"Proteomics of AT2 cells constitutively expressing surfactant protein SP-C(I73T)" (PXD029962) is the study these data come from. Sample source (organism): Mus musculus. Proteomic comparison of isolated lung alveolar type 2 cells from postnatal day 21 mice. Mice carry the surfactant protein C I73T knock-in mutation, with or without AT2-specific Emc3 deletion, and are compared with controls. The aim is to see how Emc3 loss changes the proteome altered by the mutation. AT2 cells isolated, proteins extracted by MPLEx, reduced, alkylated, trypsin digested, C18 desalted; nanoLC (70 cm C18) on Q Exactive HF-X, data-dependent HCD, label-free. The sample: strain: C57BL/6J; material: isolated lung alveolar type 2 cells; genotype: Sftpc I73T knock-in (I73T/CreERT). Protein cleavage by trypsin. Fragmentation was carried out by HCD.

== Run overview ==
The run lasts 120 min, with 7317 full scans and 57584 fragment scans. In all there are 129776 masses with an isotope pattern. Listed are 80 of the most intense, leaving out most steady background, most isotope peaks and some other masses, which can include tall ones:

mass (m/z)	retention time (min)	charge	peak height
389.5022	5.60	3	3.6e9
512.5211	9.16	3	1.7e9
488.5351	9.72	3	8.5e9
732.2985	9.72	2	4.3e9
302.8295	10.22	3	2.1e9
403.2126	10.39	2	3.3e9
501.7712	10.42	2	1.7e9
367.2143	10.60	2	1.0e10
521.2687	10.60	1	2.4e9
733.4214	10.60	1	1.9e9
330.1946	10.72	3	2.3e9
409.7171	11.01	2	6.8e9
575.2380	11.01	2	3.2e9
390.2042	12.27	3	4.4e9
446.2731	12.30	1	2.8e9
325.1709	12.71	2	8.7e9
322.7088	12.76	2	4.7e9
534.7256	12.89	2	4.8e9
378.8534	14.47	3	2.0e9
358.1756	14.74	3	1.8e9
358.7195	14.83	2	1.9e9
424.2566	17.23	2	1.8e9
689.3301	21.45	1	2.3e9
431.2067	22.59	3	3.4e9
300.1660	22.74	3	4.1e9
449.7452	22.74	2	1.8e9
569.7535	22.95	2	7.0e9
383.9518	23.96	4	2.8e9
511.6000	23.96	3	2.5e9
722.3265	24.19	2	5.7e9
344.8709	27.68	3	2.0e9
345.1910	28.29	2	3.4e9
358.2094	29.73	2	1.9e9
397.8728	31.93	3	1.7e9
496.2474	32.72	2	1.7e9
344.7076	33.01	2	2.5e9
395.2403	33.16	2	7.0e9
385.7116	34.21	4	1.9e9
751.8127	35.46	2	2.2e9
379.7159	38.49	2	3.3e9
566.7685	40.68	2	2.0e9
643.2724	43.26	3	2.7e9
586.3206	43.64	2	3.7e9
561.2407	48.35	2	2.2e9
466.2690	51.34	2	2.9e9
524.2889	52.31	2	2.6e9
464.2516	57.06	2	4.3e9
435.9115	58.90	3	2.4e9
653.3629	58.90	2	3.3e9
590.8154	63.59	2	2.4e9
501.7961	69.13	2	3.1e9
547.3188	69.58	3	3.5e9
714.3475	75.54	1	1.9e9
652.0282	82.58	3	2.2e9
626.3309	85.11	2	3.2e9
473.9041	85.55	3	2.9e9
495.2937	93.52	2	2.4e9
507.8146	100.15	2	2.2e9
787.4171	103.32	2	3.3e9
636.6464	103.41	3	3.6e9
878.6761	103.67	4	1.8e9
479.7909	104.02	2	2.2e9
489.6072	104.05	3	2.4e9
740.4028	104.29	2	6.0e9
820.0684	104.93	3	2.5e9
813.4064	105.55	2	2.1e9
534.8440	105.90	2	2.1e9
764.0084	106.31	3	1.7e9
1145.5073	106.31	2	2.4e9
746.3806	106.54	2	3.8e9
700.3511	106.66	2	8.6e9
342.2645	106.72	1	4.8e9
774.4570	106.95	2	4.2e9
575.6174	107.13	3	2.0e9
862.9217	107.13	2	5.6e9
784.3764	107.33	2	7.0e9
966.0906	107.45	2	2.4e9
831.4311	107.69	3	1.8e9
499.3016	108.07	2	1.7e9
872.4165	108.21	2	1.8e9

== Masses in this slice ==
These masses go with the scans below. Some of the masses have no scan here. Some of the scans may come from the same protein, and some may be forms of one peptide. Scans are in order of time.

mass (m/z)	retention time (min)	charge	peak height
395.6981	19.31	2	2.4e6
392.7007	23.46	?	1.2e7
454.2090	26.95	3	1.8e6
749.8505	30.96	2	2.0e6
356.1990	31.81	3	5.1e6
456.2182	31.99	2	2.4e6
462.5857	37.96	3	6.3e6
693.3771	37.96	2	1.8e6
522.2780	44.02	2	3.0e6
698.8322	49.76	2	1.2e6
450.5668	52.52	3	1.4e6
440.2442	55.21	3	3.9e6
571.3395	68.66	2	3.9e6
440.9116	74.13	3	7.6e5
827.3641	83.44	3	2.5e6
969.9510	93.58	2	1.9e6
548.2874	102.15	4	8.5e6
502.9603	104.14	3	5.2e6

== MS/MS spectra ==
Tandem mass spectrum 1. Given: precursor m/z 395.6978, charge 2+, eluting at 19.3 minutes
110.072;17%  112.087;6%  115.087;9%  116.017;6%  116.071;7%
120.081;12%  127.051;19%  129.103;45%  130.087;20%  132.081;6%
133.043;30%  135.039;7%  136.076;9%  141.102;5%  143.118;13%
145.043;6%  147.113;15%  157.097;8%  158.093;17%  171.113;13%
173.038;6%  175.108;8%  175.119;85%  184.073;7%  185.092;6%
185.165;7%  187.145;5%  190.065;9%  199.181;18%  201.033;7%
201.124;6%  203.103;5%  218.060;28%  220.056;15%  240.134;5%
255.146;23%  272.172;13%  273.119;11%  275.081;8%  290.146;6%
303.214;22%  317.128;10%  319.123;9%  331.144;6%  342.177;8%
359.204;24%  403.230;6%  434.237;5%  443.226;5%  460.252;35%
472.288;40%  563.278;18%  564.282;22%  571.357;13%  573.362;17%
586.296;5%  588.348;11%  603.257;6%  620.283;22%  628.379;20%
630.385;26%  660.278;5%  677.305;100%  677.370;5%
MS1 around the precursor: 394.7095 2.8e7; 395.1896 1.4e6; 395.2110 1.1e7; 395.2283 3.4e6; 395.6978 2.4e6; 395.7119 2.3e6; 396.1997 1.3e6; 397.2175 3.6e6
Identified fragments: 677.305 = y6+ | 175.119 = y1+ | 460.252 = y4+ | 133.043 = imm(C(cam)) | 620.283 = y5+ | 158.093 = y1-NH3+ | 171.113 = b2+ | 143.118 = a2+ | 273.119 = y2-NH3+ | 275.081 = GC(+57.02)G internal | 112.087 = imm(R-NH3) | 403.230 = y3+ | 290.146 = y2+ | 603.257 = y5-NH3+ | 331.144 = b3+ | 660.278 = y6-NH3+ | 443.226 = y4-NH3+
Candidate: IGC(+57.02)GLDR
Probability: 99%
Source protein: ADP-ribose glycohydrolase OARD1 (Oard1, Q8R5F3)

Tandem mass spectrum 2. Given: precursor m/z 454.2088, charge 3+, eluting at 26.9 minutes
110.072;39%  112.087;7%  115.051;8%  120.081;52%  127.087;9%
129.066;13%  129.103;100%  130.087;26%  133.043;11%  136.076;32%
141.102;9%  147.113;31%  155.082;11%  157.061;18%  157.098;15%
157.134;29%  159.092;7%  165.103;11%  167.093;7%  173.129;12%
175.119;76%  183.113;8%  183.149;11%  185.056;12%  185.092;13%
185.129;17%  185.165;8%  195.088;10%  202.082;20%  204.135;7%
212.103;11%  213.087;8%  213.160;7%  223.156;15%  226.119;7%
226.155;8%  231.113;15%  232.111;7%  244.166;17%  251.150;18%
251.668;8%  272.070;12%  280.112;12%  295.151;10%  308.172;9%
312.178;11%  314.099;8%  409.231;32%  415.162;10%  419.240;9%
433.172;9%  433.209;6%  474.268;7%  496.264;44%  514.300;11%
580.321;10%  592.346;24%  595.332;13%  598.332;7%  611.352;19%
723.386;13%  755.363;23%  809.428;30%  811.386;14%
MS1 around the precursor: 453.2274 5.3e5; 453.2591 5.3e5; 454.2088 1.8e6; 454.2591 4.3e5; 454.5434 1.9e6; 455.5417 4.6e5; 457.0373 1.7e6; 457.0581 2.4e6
Identified fragments: 175.119 = y1+ | 120.081 = imm(F) | 496.264 = y4+ | 110.072 = imm(H) | 409.231 = y3+ | 755.363 = y6+ | 202.082 = b2+ | 595.332 = y5+ | 185.056 = b2-NH3+ | 312.178 = y2+ | 133.043 = imm(C(cam)) | 295.151 = y2-NH3+ | 314.099 = b3-NH3+ | 112.087 = imm(R-NH3) | 433.209 = y7-H2O++
Candidate: SNEFQC(+57.02)VSPHR
Probability: 99%
Source protein: Low-density lipoprotein receptor-related protein 2 (Lrp2, A2ARV4)

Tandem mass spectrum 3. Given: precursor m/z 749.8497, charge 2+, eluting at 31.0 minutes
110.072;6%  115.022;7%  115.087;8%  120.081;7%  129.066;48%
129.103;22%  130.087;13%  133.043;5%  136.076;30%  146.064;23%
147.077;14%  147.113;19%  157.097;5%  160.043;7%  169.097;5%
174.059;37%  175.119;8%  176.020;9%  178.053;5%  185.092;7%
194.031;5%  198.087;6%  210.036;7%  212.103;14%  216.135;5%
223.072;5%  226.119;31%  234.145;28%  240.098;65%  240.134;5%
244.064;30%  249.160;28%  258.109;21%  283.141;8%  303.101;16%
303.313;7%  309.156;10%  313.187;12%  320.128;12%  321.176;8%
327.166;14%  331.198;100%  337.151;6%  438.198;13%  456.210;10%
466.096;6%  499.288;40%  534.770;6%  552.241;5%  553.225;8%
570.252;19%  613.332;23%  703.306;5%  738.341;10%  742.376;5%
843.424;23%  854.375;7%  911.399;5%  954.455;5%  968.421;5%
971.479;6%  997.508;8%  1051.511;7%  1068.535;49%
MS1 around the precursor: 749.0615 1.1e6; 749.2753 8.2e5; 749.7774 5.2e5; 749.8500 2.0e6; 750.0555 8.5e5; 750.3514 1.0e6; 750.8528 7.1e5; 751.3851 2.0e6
Identified fragments: 331.198 = y3+ | 240.098 = EQ-H2O internal | 1068.535 = y10+ | 499.288 = y5+ | 174.059 = b1+ | 226.119 = QP internal | 234.145 = y2+ | 146.064 = a1+ | 613.332 = y6+ | 843.424 = y8+ | 129.103 = y1-H2O+ | 258.109 = EQ internal | 570.252 = PQTEN internal | 147.113 = y1+ | 303.101 = b2+ | 212.103 = NP internal | 327.166 = PQT internal | 130.087 = y1-NH3+ | 313.187 = y3-H2O+ | 456.210 = PQTE internal | 309.156 = PQT-H2O internal | 283.141 = NPA internal | 185.092 = PS internal | 1051.511 = y10-NH3+ | 534.770 = y10++ | 971.479 = y9+ | 157.097 = PS-CO internal | 169.097 = PA internal | 742.376 = y7+ | 954.455 = y9-NH3+ | 216.135 = y2-H2O+
Candidate: (+42.01)-MEQPQTENPAPSK
Probability: 99%
Source protein: Ubiquitin carboxyl-terminal hydrolase MINDY-1 (Mindy1, Q76LS9)

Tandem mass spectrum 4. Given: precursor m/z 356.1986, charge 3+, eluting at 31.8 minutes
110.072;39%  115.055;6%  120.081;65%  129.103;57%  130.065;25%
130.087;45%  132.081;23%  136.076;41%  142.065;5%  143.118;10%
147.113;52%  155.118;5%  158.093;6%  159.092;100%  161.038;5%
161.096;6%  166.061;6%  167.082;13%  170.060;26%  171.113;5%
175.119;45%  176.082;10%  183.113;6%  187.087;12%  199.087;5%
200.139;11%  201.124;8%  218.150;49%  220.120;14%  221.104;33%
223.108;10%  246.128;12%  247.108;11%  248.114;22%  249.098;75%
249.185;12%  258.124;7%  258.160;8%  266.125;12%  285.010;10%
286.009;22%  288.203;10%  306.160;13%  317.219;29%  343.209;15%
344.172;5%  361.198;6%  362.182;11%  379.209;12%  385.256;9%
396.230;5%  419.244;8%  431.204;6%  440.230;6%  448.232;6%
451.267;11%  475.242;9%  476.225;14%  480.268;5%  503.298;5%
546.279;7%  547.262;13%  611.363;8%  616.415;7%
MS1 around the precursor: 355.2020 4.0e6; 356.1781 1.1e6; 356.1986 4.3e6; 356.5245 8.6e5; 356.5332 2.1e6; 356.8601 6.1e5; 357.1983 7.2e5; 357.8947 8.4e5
Identified fragments: 159.092 = imm(W) | 249.098 = b2-NH3+ | 129.103 = y1-H2O+ | 147.113 = y1+ | 218.150 = y2+ | 130.087 = y1-NH3+ | 110.072 = imm(H) | 317.219 = y3+ | 248.114 = b2-H2O+ | 476.225 = b4-NH3+ | 547.262 = b5-NH3+ | 379.209 = b3+ | 266.125 = b2+ | 362.182 = b3-NH3+ | 200.139 = y2-H2O+ | 143.118 = VA-CO internal | 475.242 = b4-H2O+ | 201.124 = y2-NH3+ | 258.124 = AW internal | 546.279 = b5-H2O+ | 361.198 = b3-H2O+ | 503.298 = y4+ | 171.113 = VA internal
Candidate: QHINAWVAK
Probability: 99%
Source protein: NK13 (Serpinb6b, O08804)

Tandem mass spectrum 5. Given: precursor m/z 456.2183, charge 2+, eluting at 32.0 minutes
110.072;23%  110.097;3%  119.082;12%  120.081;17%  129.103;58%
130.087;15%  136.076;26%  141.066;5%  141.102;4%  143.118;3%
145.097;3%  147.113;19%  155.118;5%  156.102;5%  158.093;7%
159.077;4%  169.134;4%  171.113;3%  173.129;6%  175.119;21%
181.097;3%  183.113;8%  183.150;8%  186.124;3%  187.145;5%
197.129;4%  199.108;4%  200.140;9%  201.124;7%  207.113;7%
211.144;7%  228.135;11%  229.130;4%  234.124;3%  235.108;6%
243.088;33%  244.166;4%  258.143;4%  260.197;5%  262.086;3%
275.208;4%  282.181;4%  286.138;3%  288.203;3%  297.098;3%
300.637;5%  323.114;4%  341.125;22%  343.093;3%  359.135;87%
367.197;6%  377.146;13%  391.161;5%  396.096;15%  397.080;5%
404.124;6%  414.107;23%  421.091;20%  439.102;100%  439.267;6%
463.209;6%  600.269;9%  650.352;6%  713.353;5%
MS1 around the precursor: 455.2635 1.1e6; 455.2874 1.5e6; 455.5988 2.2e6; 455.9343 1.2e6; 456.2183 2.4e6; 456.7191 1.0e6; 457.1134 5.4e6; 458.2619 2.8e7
Identified fragments: 129.103 = y1-H2O+ | 147.113 = y1+ | 120.081 = imm(F) | 130.087 = y1-NH3+ | 650.352 = y5+ | 260.197 = y2+ | 262.086 = b2+
Candidate: TC(+57.02)ENFIK
Probability: 90%
Source protein: RING-type E3 ubiquitin-protein ligase PPIL2 (Ppil2, Q9D787)

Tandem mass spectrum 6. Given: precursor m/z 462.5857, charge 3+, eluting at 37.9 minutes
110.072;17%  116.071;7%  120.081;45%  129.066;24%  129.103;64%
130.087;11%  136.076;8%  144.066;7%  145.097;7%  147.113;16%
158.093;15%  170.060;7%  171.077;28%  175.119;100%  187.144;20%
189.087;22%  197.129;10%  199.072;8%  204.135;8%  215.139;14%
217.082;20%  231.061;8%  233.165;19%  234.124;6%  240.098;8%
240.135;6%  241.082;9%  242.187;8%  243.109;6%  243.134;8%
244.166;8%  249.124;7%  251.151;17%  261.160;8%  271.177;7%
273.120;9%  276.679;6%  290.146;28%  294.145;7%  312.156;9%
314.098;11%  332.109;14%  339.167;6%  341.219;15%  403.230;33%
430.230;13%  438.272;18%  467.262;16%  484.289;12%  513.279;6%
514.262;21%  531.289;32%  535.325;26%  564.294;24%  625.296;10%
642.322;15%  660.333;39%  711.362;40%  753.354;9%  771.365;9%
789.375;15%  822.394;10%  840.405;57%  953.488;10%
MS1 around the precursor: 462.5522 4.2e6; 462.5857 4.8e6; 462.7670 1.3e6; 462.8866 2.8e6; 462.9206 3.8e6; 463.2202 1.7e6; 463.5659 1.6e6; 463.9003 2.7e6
Identified fragments: 175.119 = y1+ | 660.333 = y5+ | 403.230 = y3+ | 531.289 = y4+ | 290.146 = y2+ | 514.262 = y4-NH3+ | 467.262 = b4-NH3+ | 789.375 = y6+ | 642.322 = y5-H2O+ | 158.093 = y1-NH3+ | 484.289 = b4+ | 771.365 = y6-H2O+ | 273.120 = y2-NH3+ | 242.187 = b2+ | 513.279 = y4-H2O+
Candidate: LKQNLEEQLDR
Probability: 99%
Source protein: Protein LZIC (Lzic, Q8K3C3)

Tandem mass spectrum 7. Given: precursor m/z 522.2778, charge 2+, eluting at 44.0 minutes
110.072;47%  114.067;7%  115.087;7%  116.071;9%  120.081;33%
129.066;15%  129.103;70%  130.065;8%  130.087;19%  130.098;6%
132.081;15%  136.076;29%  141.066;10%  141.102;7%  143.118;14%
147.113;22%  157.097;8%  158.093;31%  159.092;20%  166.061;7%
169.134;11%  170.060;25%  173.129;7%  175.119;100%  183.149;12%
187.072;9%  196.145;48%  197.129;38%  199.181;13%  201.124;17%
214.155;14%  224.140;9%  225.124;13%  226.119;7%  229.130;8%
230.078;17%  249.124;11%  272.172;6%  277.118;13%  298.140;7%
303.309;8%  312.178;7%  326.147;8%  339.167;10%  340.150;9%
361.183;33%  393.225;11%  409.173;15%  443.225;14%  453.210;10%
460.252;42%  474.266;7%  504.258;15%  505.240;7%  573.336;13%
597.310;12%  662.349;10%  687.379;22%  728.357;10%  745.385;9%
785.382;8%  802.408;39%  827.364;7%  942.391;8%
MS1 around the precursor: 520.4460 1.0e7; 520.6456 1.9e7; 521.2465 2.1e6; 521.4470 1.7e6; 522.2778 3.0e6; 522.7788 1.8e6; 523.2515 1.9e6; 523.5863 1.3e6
Identified fragments: 175.119 = y1+ | 460.252 = y4+ | 802.408 = y7+ | 361.183 = y3+ | 158.093 = y1-NH3+ | 687.379 = y6+ | 214.155 = a2+ | 443.225 = y4-NH3+ | 225.124 = b2-NH3+ | 573.336 = y5+ | 453.210 = b4-H2O+ | 339.167 = b3-H2O+ | 224.140 = b2-H2O+ | 340.150 = b3-NH3+ | 785.382 = y7-NH3+
Candidate: QLDNIVGER
Probability: 99%
Source protein: Keratin, type II cytoskeletal 6B (KRT6B, P04259, Homo sapiens) (or a close relative), a common contaminant

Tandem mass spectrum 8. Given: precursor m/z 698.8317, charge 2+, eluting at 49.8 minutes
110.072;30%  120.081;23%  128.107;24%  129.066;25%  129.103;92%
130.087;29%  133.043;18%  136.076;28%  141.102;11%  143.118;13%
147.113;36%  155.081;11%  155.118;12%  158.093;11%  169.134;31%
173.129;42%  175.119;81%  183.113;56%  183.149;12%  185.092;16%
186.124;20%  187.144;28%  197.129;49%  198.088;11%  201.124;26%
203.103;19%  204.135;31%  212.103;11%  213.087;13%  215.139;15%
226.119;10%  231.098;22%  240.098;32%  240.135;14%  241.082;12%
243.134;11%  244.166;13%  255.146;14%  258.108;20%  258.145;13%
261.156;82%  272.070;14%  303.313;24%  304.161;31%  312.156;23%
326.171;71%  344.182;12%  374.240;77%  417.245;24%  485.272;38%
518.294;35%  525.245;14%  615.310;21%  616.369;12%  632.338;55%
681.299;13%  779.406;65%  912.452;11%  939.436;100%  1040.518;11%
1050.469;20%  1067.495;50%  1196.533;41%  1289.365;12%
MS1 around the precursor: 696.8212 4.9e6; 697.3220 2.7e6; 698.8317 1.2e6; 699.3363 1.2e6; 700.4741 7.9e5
Identified fragments: 939.436 = y7+ | 175.119 = y1+ | 326.171 = TLE-H2O internal | 779.406 = y6+ | 183.113 = b2-H2O+ | 632.338 = y5+ | 1067.495 = y8+ | 173.129 = a2+ | 1196.533 = y9+ | 518.294 = y4+ | 304.161 = y2+ | 201.124 = b2+ | 417.245 = y3+ | 312.156 = b3-H2O+ | 120.081 = imm(F) | 615.310 = y5-NH3+ | 1050.469 = y8-NH3+ | 133.043 = imm(C(cam)) | 525.245 = y8-H2O++ | 344.182 = TLE internal | 158.093 = y1-NH3+
Candidate: VTEQC(+57.02)FNTLER
Probability: 99%
Source protein: Integrator complex subunit 10 (Ints10, Q8K2A7)

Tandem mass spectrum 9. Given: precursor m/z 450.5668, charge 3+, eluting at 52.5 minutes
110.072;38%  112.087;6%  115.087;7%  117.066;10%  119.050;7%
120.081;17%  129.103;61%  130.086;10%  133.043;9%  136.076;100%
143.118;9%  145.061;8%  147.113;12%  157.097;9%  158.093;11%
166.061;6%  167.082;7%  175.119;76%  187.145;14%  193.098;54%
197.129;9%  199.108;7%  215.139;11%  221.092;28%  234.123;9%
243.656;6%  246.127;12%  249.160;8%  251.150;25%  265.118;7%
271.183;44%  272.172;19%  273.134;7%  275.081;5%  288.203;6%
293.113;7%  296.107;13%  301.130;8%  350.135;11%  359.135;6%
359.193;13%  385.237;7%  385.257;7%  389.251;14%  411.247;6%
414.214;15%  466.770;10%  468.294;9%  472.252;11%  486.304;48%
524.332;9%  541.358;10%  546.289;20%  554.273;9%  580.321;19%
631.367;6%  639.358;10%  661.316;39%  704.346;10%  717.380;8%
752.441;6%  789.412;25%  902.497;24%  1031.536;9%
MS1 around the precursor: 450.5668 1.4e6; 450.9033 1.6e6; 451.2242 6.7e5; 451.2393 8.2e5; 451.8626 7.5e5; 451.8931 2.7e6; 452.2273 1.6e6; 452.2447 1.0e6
Identified fragments: 136.076 = imm(Y) | 175.119 = y1+ | 486.304 = y4+ | 110.072 = imm(H) | 251.150 = b2+ | 414.214 = b3+ | 389.251 = y3+ | 158.093 = y1-NH3+ | 234.123 = b4-H2O++ | 554.273 = b5-H2O+ | 468.294 = y4-H2O+ | 243.656 = y4++ | 288.203 = y2+ | 112.087 = imm(R-NH3)
Candidate: LHYASYEPTIR
Probability: 99%
Source protein: Sperm-associated antigen 16 protein (Spag16, Q8K450)
Probable second peptide in the scan: VGYELKDEIER (3+), giving 157.097 = b2+ | 546.289 = y4+ | 661.316 = y5+ | 789.412 = y6+ | 902.497 = y7+ | 1031.536 = y8+

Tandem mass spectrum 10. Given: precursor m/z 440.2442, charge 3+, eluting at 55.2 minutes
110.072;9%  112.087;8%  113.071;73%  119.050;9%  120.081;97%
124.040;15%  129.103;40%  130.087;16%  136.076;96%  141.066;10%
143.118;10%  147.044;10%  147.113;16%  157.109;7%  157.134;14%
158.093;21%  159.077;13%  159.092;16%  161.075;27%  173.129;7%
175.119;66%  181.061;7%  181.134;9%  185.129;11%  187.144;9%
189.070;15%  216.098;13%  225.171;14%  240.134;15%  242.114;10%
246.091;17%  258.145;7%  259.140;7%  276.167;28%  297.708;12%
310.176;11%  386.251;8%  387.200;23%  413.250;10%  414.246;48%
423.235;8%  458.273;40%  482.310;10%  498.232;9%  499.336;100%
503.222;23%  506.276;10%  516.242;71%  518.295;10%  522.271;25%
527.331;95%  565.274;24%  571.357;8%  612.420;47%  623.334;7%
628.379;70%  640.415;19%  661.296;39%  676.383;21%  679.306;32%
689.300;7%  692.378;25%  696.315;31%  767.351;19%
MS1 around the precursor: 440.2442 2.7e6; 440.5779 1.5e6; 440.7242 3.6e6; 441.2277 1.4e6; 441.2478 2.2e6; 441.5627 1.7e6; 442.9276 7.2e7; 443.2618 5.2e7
Identified fragments: 499.336 = a5+ | 136.076 = imm(Y) | 527.331 = b5+ | 516.242 = y4+ | 175.119 = y1+ | 414.246 = b4+ | 612.420 = a6+ | 661.296 = y5-H2O+ | 679.306 = y5+ | 276.167 = y2+ | 387.200 = y3+ | 158.093 = y1-NH3+ | 640.415 = b6+ | 240.134 = ISG-H2O internal | 498.232 = y4-H2O+ | 386.251 = a4+ | 112.087 = imm(R-NH3) | 259.140 = y2-NH3+ | 258.145 = ISG internal | 157.109 = y1-H2O+
Candidate: RISGLIYEE(-18.01)TR
Probability: 65%
Alternative assignments: RISGLIYE(-18.01)ETR, probability 25%
The fragments leave the site open.
Source protein: Histone H4 (H4c1, P62806)

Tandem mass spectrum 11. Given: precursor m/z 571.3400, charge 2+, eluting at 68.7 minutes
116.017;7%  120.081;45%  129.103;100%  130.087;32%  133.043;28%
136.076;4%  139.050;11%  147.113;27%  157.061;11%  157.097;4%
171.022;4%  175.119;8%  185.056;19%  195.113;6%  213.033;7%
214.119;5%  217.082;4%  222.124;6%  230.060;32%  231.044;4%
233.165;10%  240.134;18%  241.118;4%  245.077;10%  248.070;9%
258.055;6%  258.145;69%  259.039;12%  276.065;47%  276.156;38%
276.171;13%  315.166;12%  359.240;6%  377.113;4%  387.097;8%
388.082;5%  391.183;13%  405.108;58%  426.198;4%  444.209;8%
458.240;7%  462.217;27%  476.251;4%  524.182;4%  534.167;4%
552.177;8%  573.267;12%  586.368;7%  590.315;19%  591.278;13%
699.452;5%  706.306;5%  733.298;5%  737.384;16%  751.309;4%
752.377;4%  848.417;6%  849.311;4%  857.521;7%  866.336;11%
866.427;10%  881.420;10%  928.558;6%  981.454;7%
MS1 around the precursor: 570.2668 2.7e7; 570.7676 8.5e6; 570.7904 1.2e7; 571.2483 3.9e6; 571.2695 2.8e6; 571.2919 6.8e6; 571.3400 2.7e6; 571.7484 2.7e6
Identified fragments: 175.119 = y1+ | 586.368 = y5+ | 857.521 = y8+ | 928.558 = y9+ | 699.452 = y6+ | 214.119 = b2+ | 426.198 = b5-NH3+
Candidate: VNAGTLAVLQR
Probability: 90%
Source protein: von Willebrand factor A domain-containing protein 8 (Vwa8, Q8CC88)

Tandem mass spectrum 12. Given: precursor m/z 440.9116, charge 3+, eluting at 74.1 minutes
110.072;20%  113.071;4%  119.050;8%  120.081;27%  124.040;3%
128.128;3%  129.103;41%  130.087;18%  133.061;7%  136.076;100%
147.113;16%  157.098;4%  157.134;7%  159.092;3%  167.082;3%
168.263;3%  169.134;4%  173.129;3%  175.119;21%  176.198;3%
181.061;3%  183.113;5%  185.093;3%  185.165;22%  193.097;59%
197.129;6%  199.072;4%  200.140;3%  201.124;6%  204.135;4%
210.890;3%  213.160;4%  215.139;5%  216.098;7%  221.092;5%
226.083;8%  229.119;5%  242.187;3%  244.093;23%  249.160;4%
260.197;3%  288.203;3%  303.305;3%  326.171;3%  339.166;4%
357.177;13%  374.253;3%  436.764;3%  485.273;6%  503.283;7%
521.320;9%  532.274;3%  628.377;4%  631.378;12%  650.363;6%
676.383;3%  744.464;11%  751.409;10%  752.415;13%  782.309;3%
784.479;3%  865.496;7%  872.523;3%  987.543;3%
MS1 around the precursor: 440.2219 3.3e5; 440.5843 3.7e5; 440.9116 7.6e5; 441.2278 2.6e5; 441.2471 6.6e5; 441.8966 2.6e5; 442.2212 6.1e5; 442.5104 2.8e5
Identified fragments: 136.076 = imm(Y) | 193.097 = a2+ | 129.103 = y1-H2O+ | 130.087 = y1-NH3+ | 147.113 = y1+ | 357.177 = IDQ internal | 631.378 = y5+ | 744.464 = y6+ | 503.283 = y4+ | 485.273 = y4-H2O+ | 221.092 = b2+ | 872.523 = y7+ | 436.764 = y7++ | 260.197 = y2+ | 242.187 = y2-H2O+ | 987.543 = y8+
Candidate: GYIDQIKENLK
Probability: 99%
Source protein: Epithelial cell transforming sequence 2 oncogene-like (Ect2l, A0A140LIP2)

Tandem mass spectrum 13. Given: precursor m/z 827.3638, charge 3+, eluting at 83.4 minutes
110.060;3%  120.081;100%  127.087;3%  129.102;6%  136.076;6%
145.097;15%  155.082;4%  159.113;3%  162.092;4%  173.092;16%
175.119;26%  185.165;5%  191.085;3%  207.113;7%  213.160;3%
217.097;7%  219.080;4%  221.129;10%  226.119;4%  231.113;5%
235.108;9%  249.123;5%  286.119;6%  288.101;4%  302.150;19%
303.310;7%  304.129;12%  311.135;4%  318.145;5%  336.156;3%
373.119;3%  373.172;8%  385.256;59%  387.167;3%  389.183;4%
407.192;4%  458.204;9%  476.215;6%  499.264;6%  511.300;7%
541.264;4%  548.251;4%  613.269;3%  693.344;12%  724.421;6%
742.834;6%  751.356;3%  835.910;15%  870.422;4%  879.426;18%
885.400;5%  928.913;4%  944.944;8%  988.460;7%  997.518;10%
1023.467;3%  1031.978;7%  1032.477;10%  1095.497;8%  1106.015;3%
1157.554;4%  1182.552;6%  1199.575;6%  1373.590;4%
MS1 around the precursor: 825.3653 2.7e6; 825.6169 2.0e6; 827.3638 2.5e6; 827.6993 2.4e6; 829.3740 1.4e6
Identified fragments: 120.081 = imm(F) | 385.256 = y3+ | 175.119 = y1+ | 302.150 = b3-H2O+ | 879.426 = y18-H3PO4++ | 173.092 = b2+ | 835.910 = y17-H3PO4++ | 145.097 = a2+ | 693.344 = y14-H3PO4++ | 221.129 = TF-CO internal | 997.518 = y10-H3PO4+ | 1032.477 = y21-H3PO4++ iso1 | 235.108 = FS internal | 944.944 = y19-H3PO4++ | 1095.497 = y10+ | 373.172 = SGLD internal | 988.460 = y20-H3PO4++ | 217.097 = FS-H2O internal | 207.113 = FS-CO internal | 511.300 = y5-H3PO4+ | 1031.978 = y21-H3PO4++ | 499.264 = y10-H3PO4++ | 1199.575 = y12-H3PO4+ | 724.421 = y7-H3PO4+ | 231.113 = TF-H2O internal | 249.123 = TF internal | 318.145 = TFS-H2O internal | 219.080 = SM internal | 548.251 = y10++ | 389.183 = b4-H2O+ | 407.192 = b4+ | 155.082 = b2-H2O+ | 191.085 = SM-CO internal | 336.156 = TFS internal
Candidate: ATFSSMSGLDSVSDSGEGRGS(+79.97)PLR
Probability: 90%
Alternative assignments: ATFSSMSGLDSVSDS(+79.97)GEGRGSPLR, probability 5%
The fragments leave the site open.
Source protein: LIM domain only 7 (Lmo7, F6VG99)

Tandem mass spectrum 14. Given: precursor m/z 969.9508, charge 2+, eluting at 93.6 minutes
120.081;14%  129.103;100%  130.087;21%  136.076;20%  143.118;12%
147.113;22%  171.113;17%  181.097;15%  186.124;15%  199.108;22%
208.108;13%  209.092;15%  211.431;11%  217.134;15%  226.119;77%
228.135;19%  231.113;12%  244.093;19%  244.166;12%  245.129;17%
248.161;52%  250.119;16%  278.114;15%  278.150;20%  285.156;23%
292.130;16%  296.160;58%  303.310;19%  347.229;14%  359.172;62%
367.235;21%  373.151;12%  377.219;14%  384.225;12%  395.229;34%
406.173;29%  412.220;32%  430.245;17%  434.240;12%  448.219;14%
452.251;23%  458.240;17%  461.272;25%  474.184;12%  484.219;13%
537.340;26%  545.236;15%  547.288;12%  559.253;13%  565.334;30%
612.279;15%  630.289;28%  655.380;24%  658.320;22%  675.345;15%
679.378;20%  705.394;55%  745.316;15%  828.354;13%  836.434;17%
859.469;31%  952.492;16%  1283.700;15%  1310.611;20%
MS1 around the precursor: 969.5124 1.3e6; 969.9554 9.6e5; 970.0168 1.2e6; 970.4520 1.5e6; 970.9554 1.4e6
Identified fragments: 129.103 = y1-H2O+ | 359.172 = PFN internal | 705.394 = y6+ | 248.161 = y2+ | 630.289 = b5+ | 461.272 = y4+ | 147.113 = y1+ | 130.087 = y1-NH3+ | 836.434 = y7+ | 458.240 = PFNV internal | 612.279 = b5-H2O+ | 745.316 = b6+ | 120.081 = imm(F) | 347.229 = y3+ | 484.219 = b4-NH3+ | 828.354 = b7-H2O+ | 474.184 = EDTQ internal | 373.151 = b3+ | 231.113 = a2+
Candidate: (-17.03)-QFNKEDTQEMPFNVTK
Probability: 99%
Source protein: NK13 (Serpinb6b, O08804)

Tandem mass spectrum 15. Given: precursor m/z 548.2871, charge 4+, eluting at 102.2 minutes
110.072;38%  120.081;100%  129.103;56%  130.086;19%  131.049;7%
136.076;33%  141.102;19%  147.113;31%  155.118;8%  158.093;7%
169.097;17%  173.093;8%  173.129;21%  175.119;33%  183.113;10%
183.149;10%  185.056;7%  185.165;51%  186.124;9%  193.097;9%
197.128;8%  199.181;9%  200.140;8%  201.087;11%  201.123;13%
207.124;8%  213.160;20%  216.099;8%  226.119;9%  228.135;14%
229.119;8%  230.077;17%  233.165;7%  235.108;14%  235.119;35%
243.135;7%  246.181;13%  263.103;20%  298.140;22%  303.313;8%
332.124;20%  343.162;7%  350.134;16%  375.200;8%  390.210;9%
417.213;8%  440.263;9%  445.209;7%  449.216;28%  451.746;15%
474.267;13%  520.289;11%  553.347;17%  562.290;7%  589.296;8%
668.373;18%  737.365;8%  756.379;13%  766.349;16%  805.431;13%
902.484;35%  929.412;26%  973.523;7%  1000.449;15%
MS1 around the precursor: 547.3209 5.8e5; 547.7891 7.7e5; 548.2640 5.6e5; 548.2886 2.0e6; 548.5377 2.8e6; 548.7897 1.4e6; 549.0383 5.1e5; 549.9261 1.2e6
Identified fragments: 120.081 = imm(F) | 129.103 = y1-H2O+ | 185.165 = a2+ | 110.072 = imm(H) | 902.484 = y8+ | 147.113 = y1+ | 213.160 = b2+ | 332.124 = FDS-H2O internal | 130.086 = y1-NH3+ | 668.373 = y6+ | 553.347 = y5+ | 350.134 = FDS internal | 451.746 = y8++ | 246.181 = y2+ | 805.431 = y7+ | 440.263 = y4+ | 343.162 = IDN internal | 973.523 = y9+ | 562.290 = b5+
Candidate: IVFDSIDNLEAAPHDIGHVK
Probability: 99%
Source protein: N-acetyl-D-glucosamine kinase (Nagk, Q9QZ08)

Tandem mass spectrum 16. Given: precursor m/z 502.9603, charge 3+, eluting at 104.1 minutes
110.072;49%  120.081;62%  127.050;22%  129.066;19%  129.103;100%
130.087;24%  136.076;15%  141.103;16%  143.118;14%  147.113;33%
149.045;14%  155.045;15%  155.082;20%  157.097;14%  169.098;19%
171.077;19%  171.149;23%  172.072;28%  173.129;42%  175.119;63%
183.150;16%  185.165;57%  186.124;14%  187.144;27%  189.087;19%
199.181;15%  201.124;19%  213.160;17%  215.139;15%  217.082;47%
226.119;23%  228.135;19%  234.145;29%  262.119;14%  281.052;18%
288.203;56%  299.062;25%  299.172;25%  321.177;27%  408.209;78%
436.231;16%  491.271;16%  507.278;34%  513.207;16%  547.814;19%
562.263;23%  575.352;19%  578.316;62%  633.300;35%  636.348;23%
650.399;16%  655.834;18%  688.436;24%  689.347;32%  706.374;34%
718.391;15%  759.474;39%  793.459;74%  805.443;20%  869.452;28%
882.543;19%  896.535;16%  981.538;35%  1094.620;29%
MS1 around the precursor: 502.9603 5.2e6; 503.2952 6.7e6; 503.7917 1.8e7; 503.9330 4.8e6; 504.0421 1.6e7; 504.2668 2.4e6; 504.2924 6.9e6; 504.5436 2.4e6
Identified fragments: 175.119 = y1+ | 110.072 = imm(H) | 217.082 = b2+ | 759.474 = y7+ | 688.436 = y6+ | 189.087 = a2+ | 575.352 = y5+ | 896.535 = y8+
Candidate: TDALPLHAILISSR
Probability: 90%
Source protein: Epithelial cell transforming sequence 2 oncogene-like (Ect2l, A0A140LIP2)
Probable second peptide in the scan: KKPAGPSVSELIVQAVSSSK (4+), giving 147.113 = y1+ | 234.145 = y2+ | 321.177 = y3+ | 408.209 = y4+ | 507.278 = y5+ | 578.316 = y6+ | 706.374 = y7+ | 805.443 = y8+ | 981.538 = b10+ | 1094.620 = b11+

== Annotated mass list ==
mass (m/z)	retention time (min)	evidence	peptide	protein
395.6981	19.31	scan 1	IGC(+57.02)GLDR	Oard1
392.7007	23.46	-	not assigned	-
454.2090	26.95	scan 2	SNEFQC(+57.02)VSPHR	Lrp2
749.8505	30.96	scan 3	(+42.01)-MEQPQTENPAPSK	Mindy1
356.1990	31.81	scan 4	QHINAWVAK	Serpinb6b
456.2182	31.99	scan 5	TC(+57.02)ENFIK	Ppil2
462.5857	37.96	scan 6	LKQNLEEQLDR	Lzic
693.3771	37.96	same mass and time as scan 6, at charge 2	LKQNLEEQLDR	Lzic
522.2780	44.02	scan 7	QLDNIVGER	KRT6B of Homo sapiens (or a close relative), a contaminant
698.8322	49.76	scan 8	VTEQC(+57.02)FNTLER	Ints10
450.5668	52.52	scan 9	LHYASYEPTIR	Spag16
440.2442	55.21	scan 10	RISGLIYEE(-18.01)TR (site uncertain)	H4c1
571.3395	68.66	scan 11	VNAGTLAVLQR	Vwa8
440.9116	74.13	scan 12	GYIDQIKENLK	Ect2l
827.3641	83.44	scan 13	ATFSSMSGLDSVSDSGEGRGS(+79.97)PLR (site uncertain)	Lmo7
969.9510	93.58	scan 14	(-17.03)-QFNKEDTQEMPFNVTK	Serpinb6b
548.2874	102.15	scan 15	IVFDSIDNLEAAPHDIGHVK	Nagk
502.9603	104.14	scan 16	TDALPLHAILISSR	Ect2l

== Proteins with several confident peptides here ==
- Scans 4 and 14: 2 peptides of NK13 (Serpinb6b, O08804). These scans cover residues 134-142 and 178-193 of its 377 residues.
- Scans 12 and 16: 2 peptides of Epithelial cell transforming sequence 2 oncogene-like (Ect2l, A0A140LIP2). These scans cover residues 290-303 and 799-809 of its 953 residues.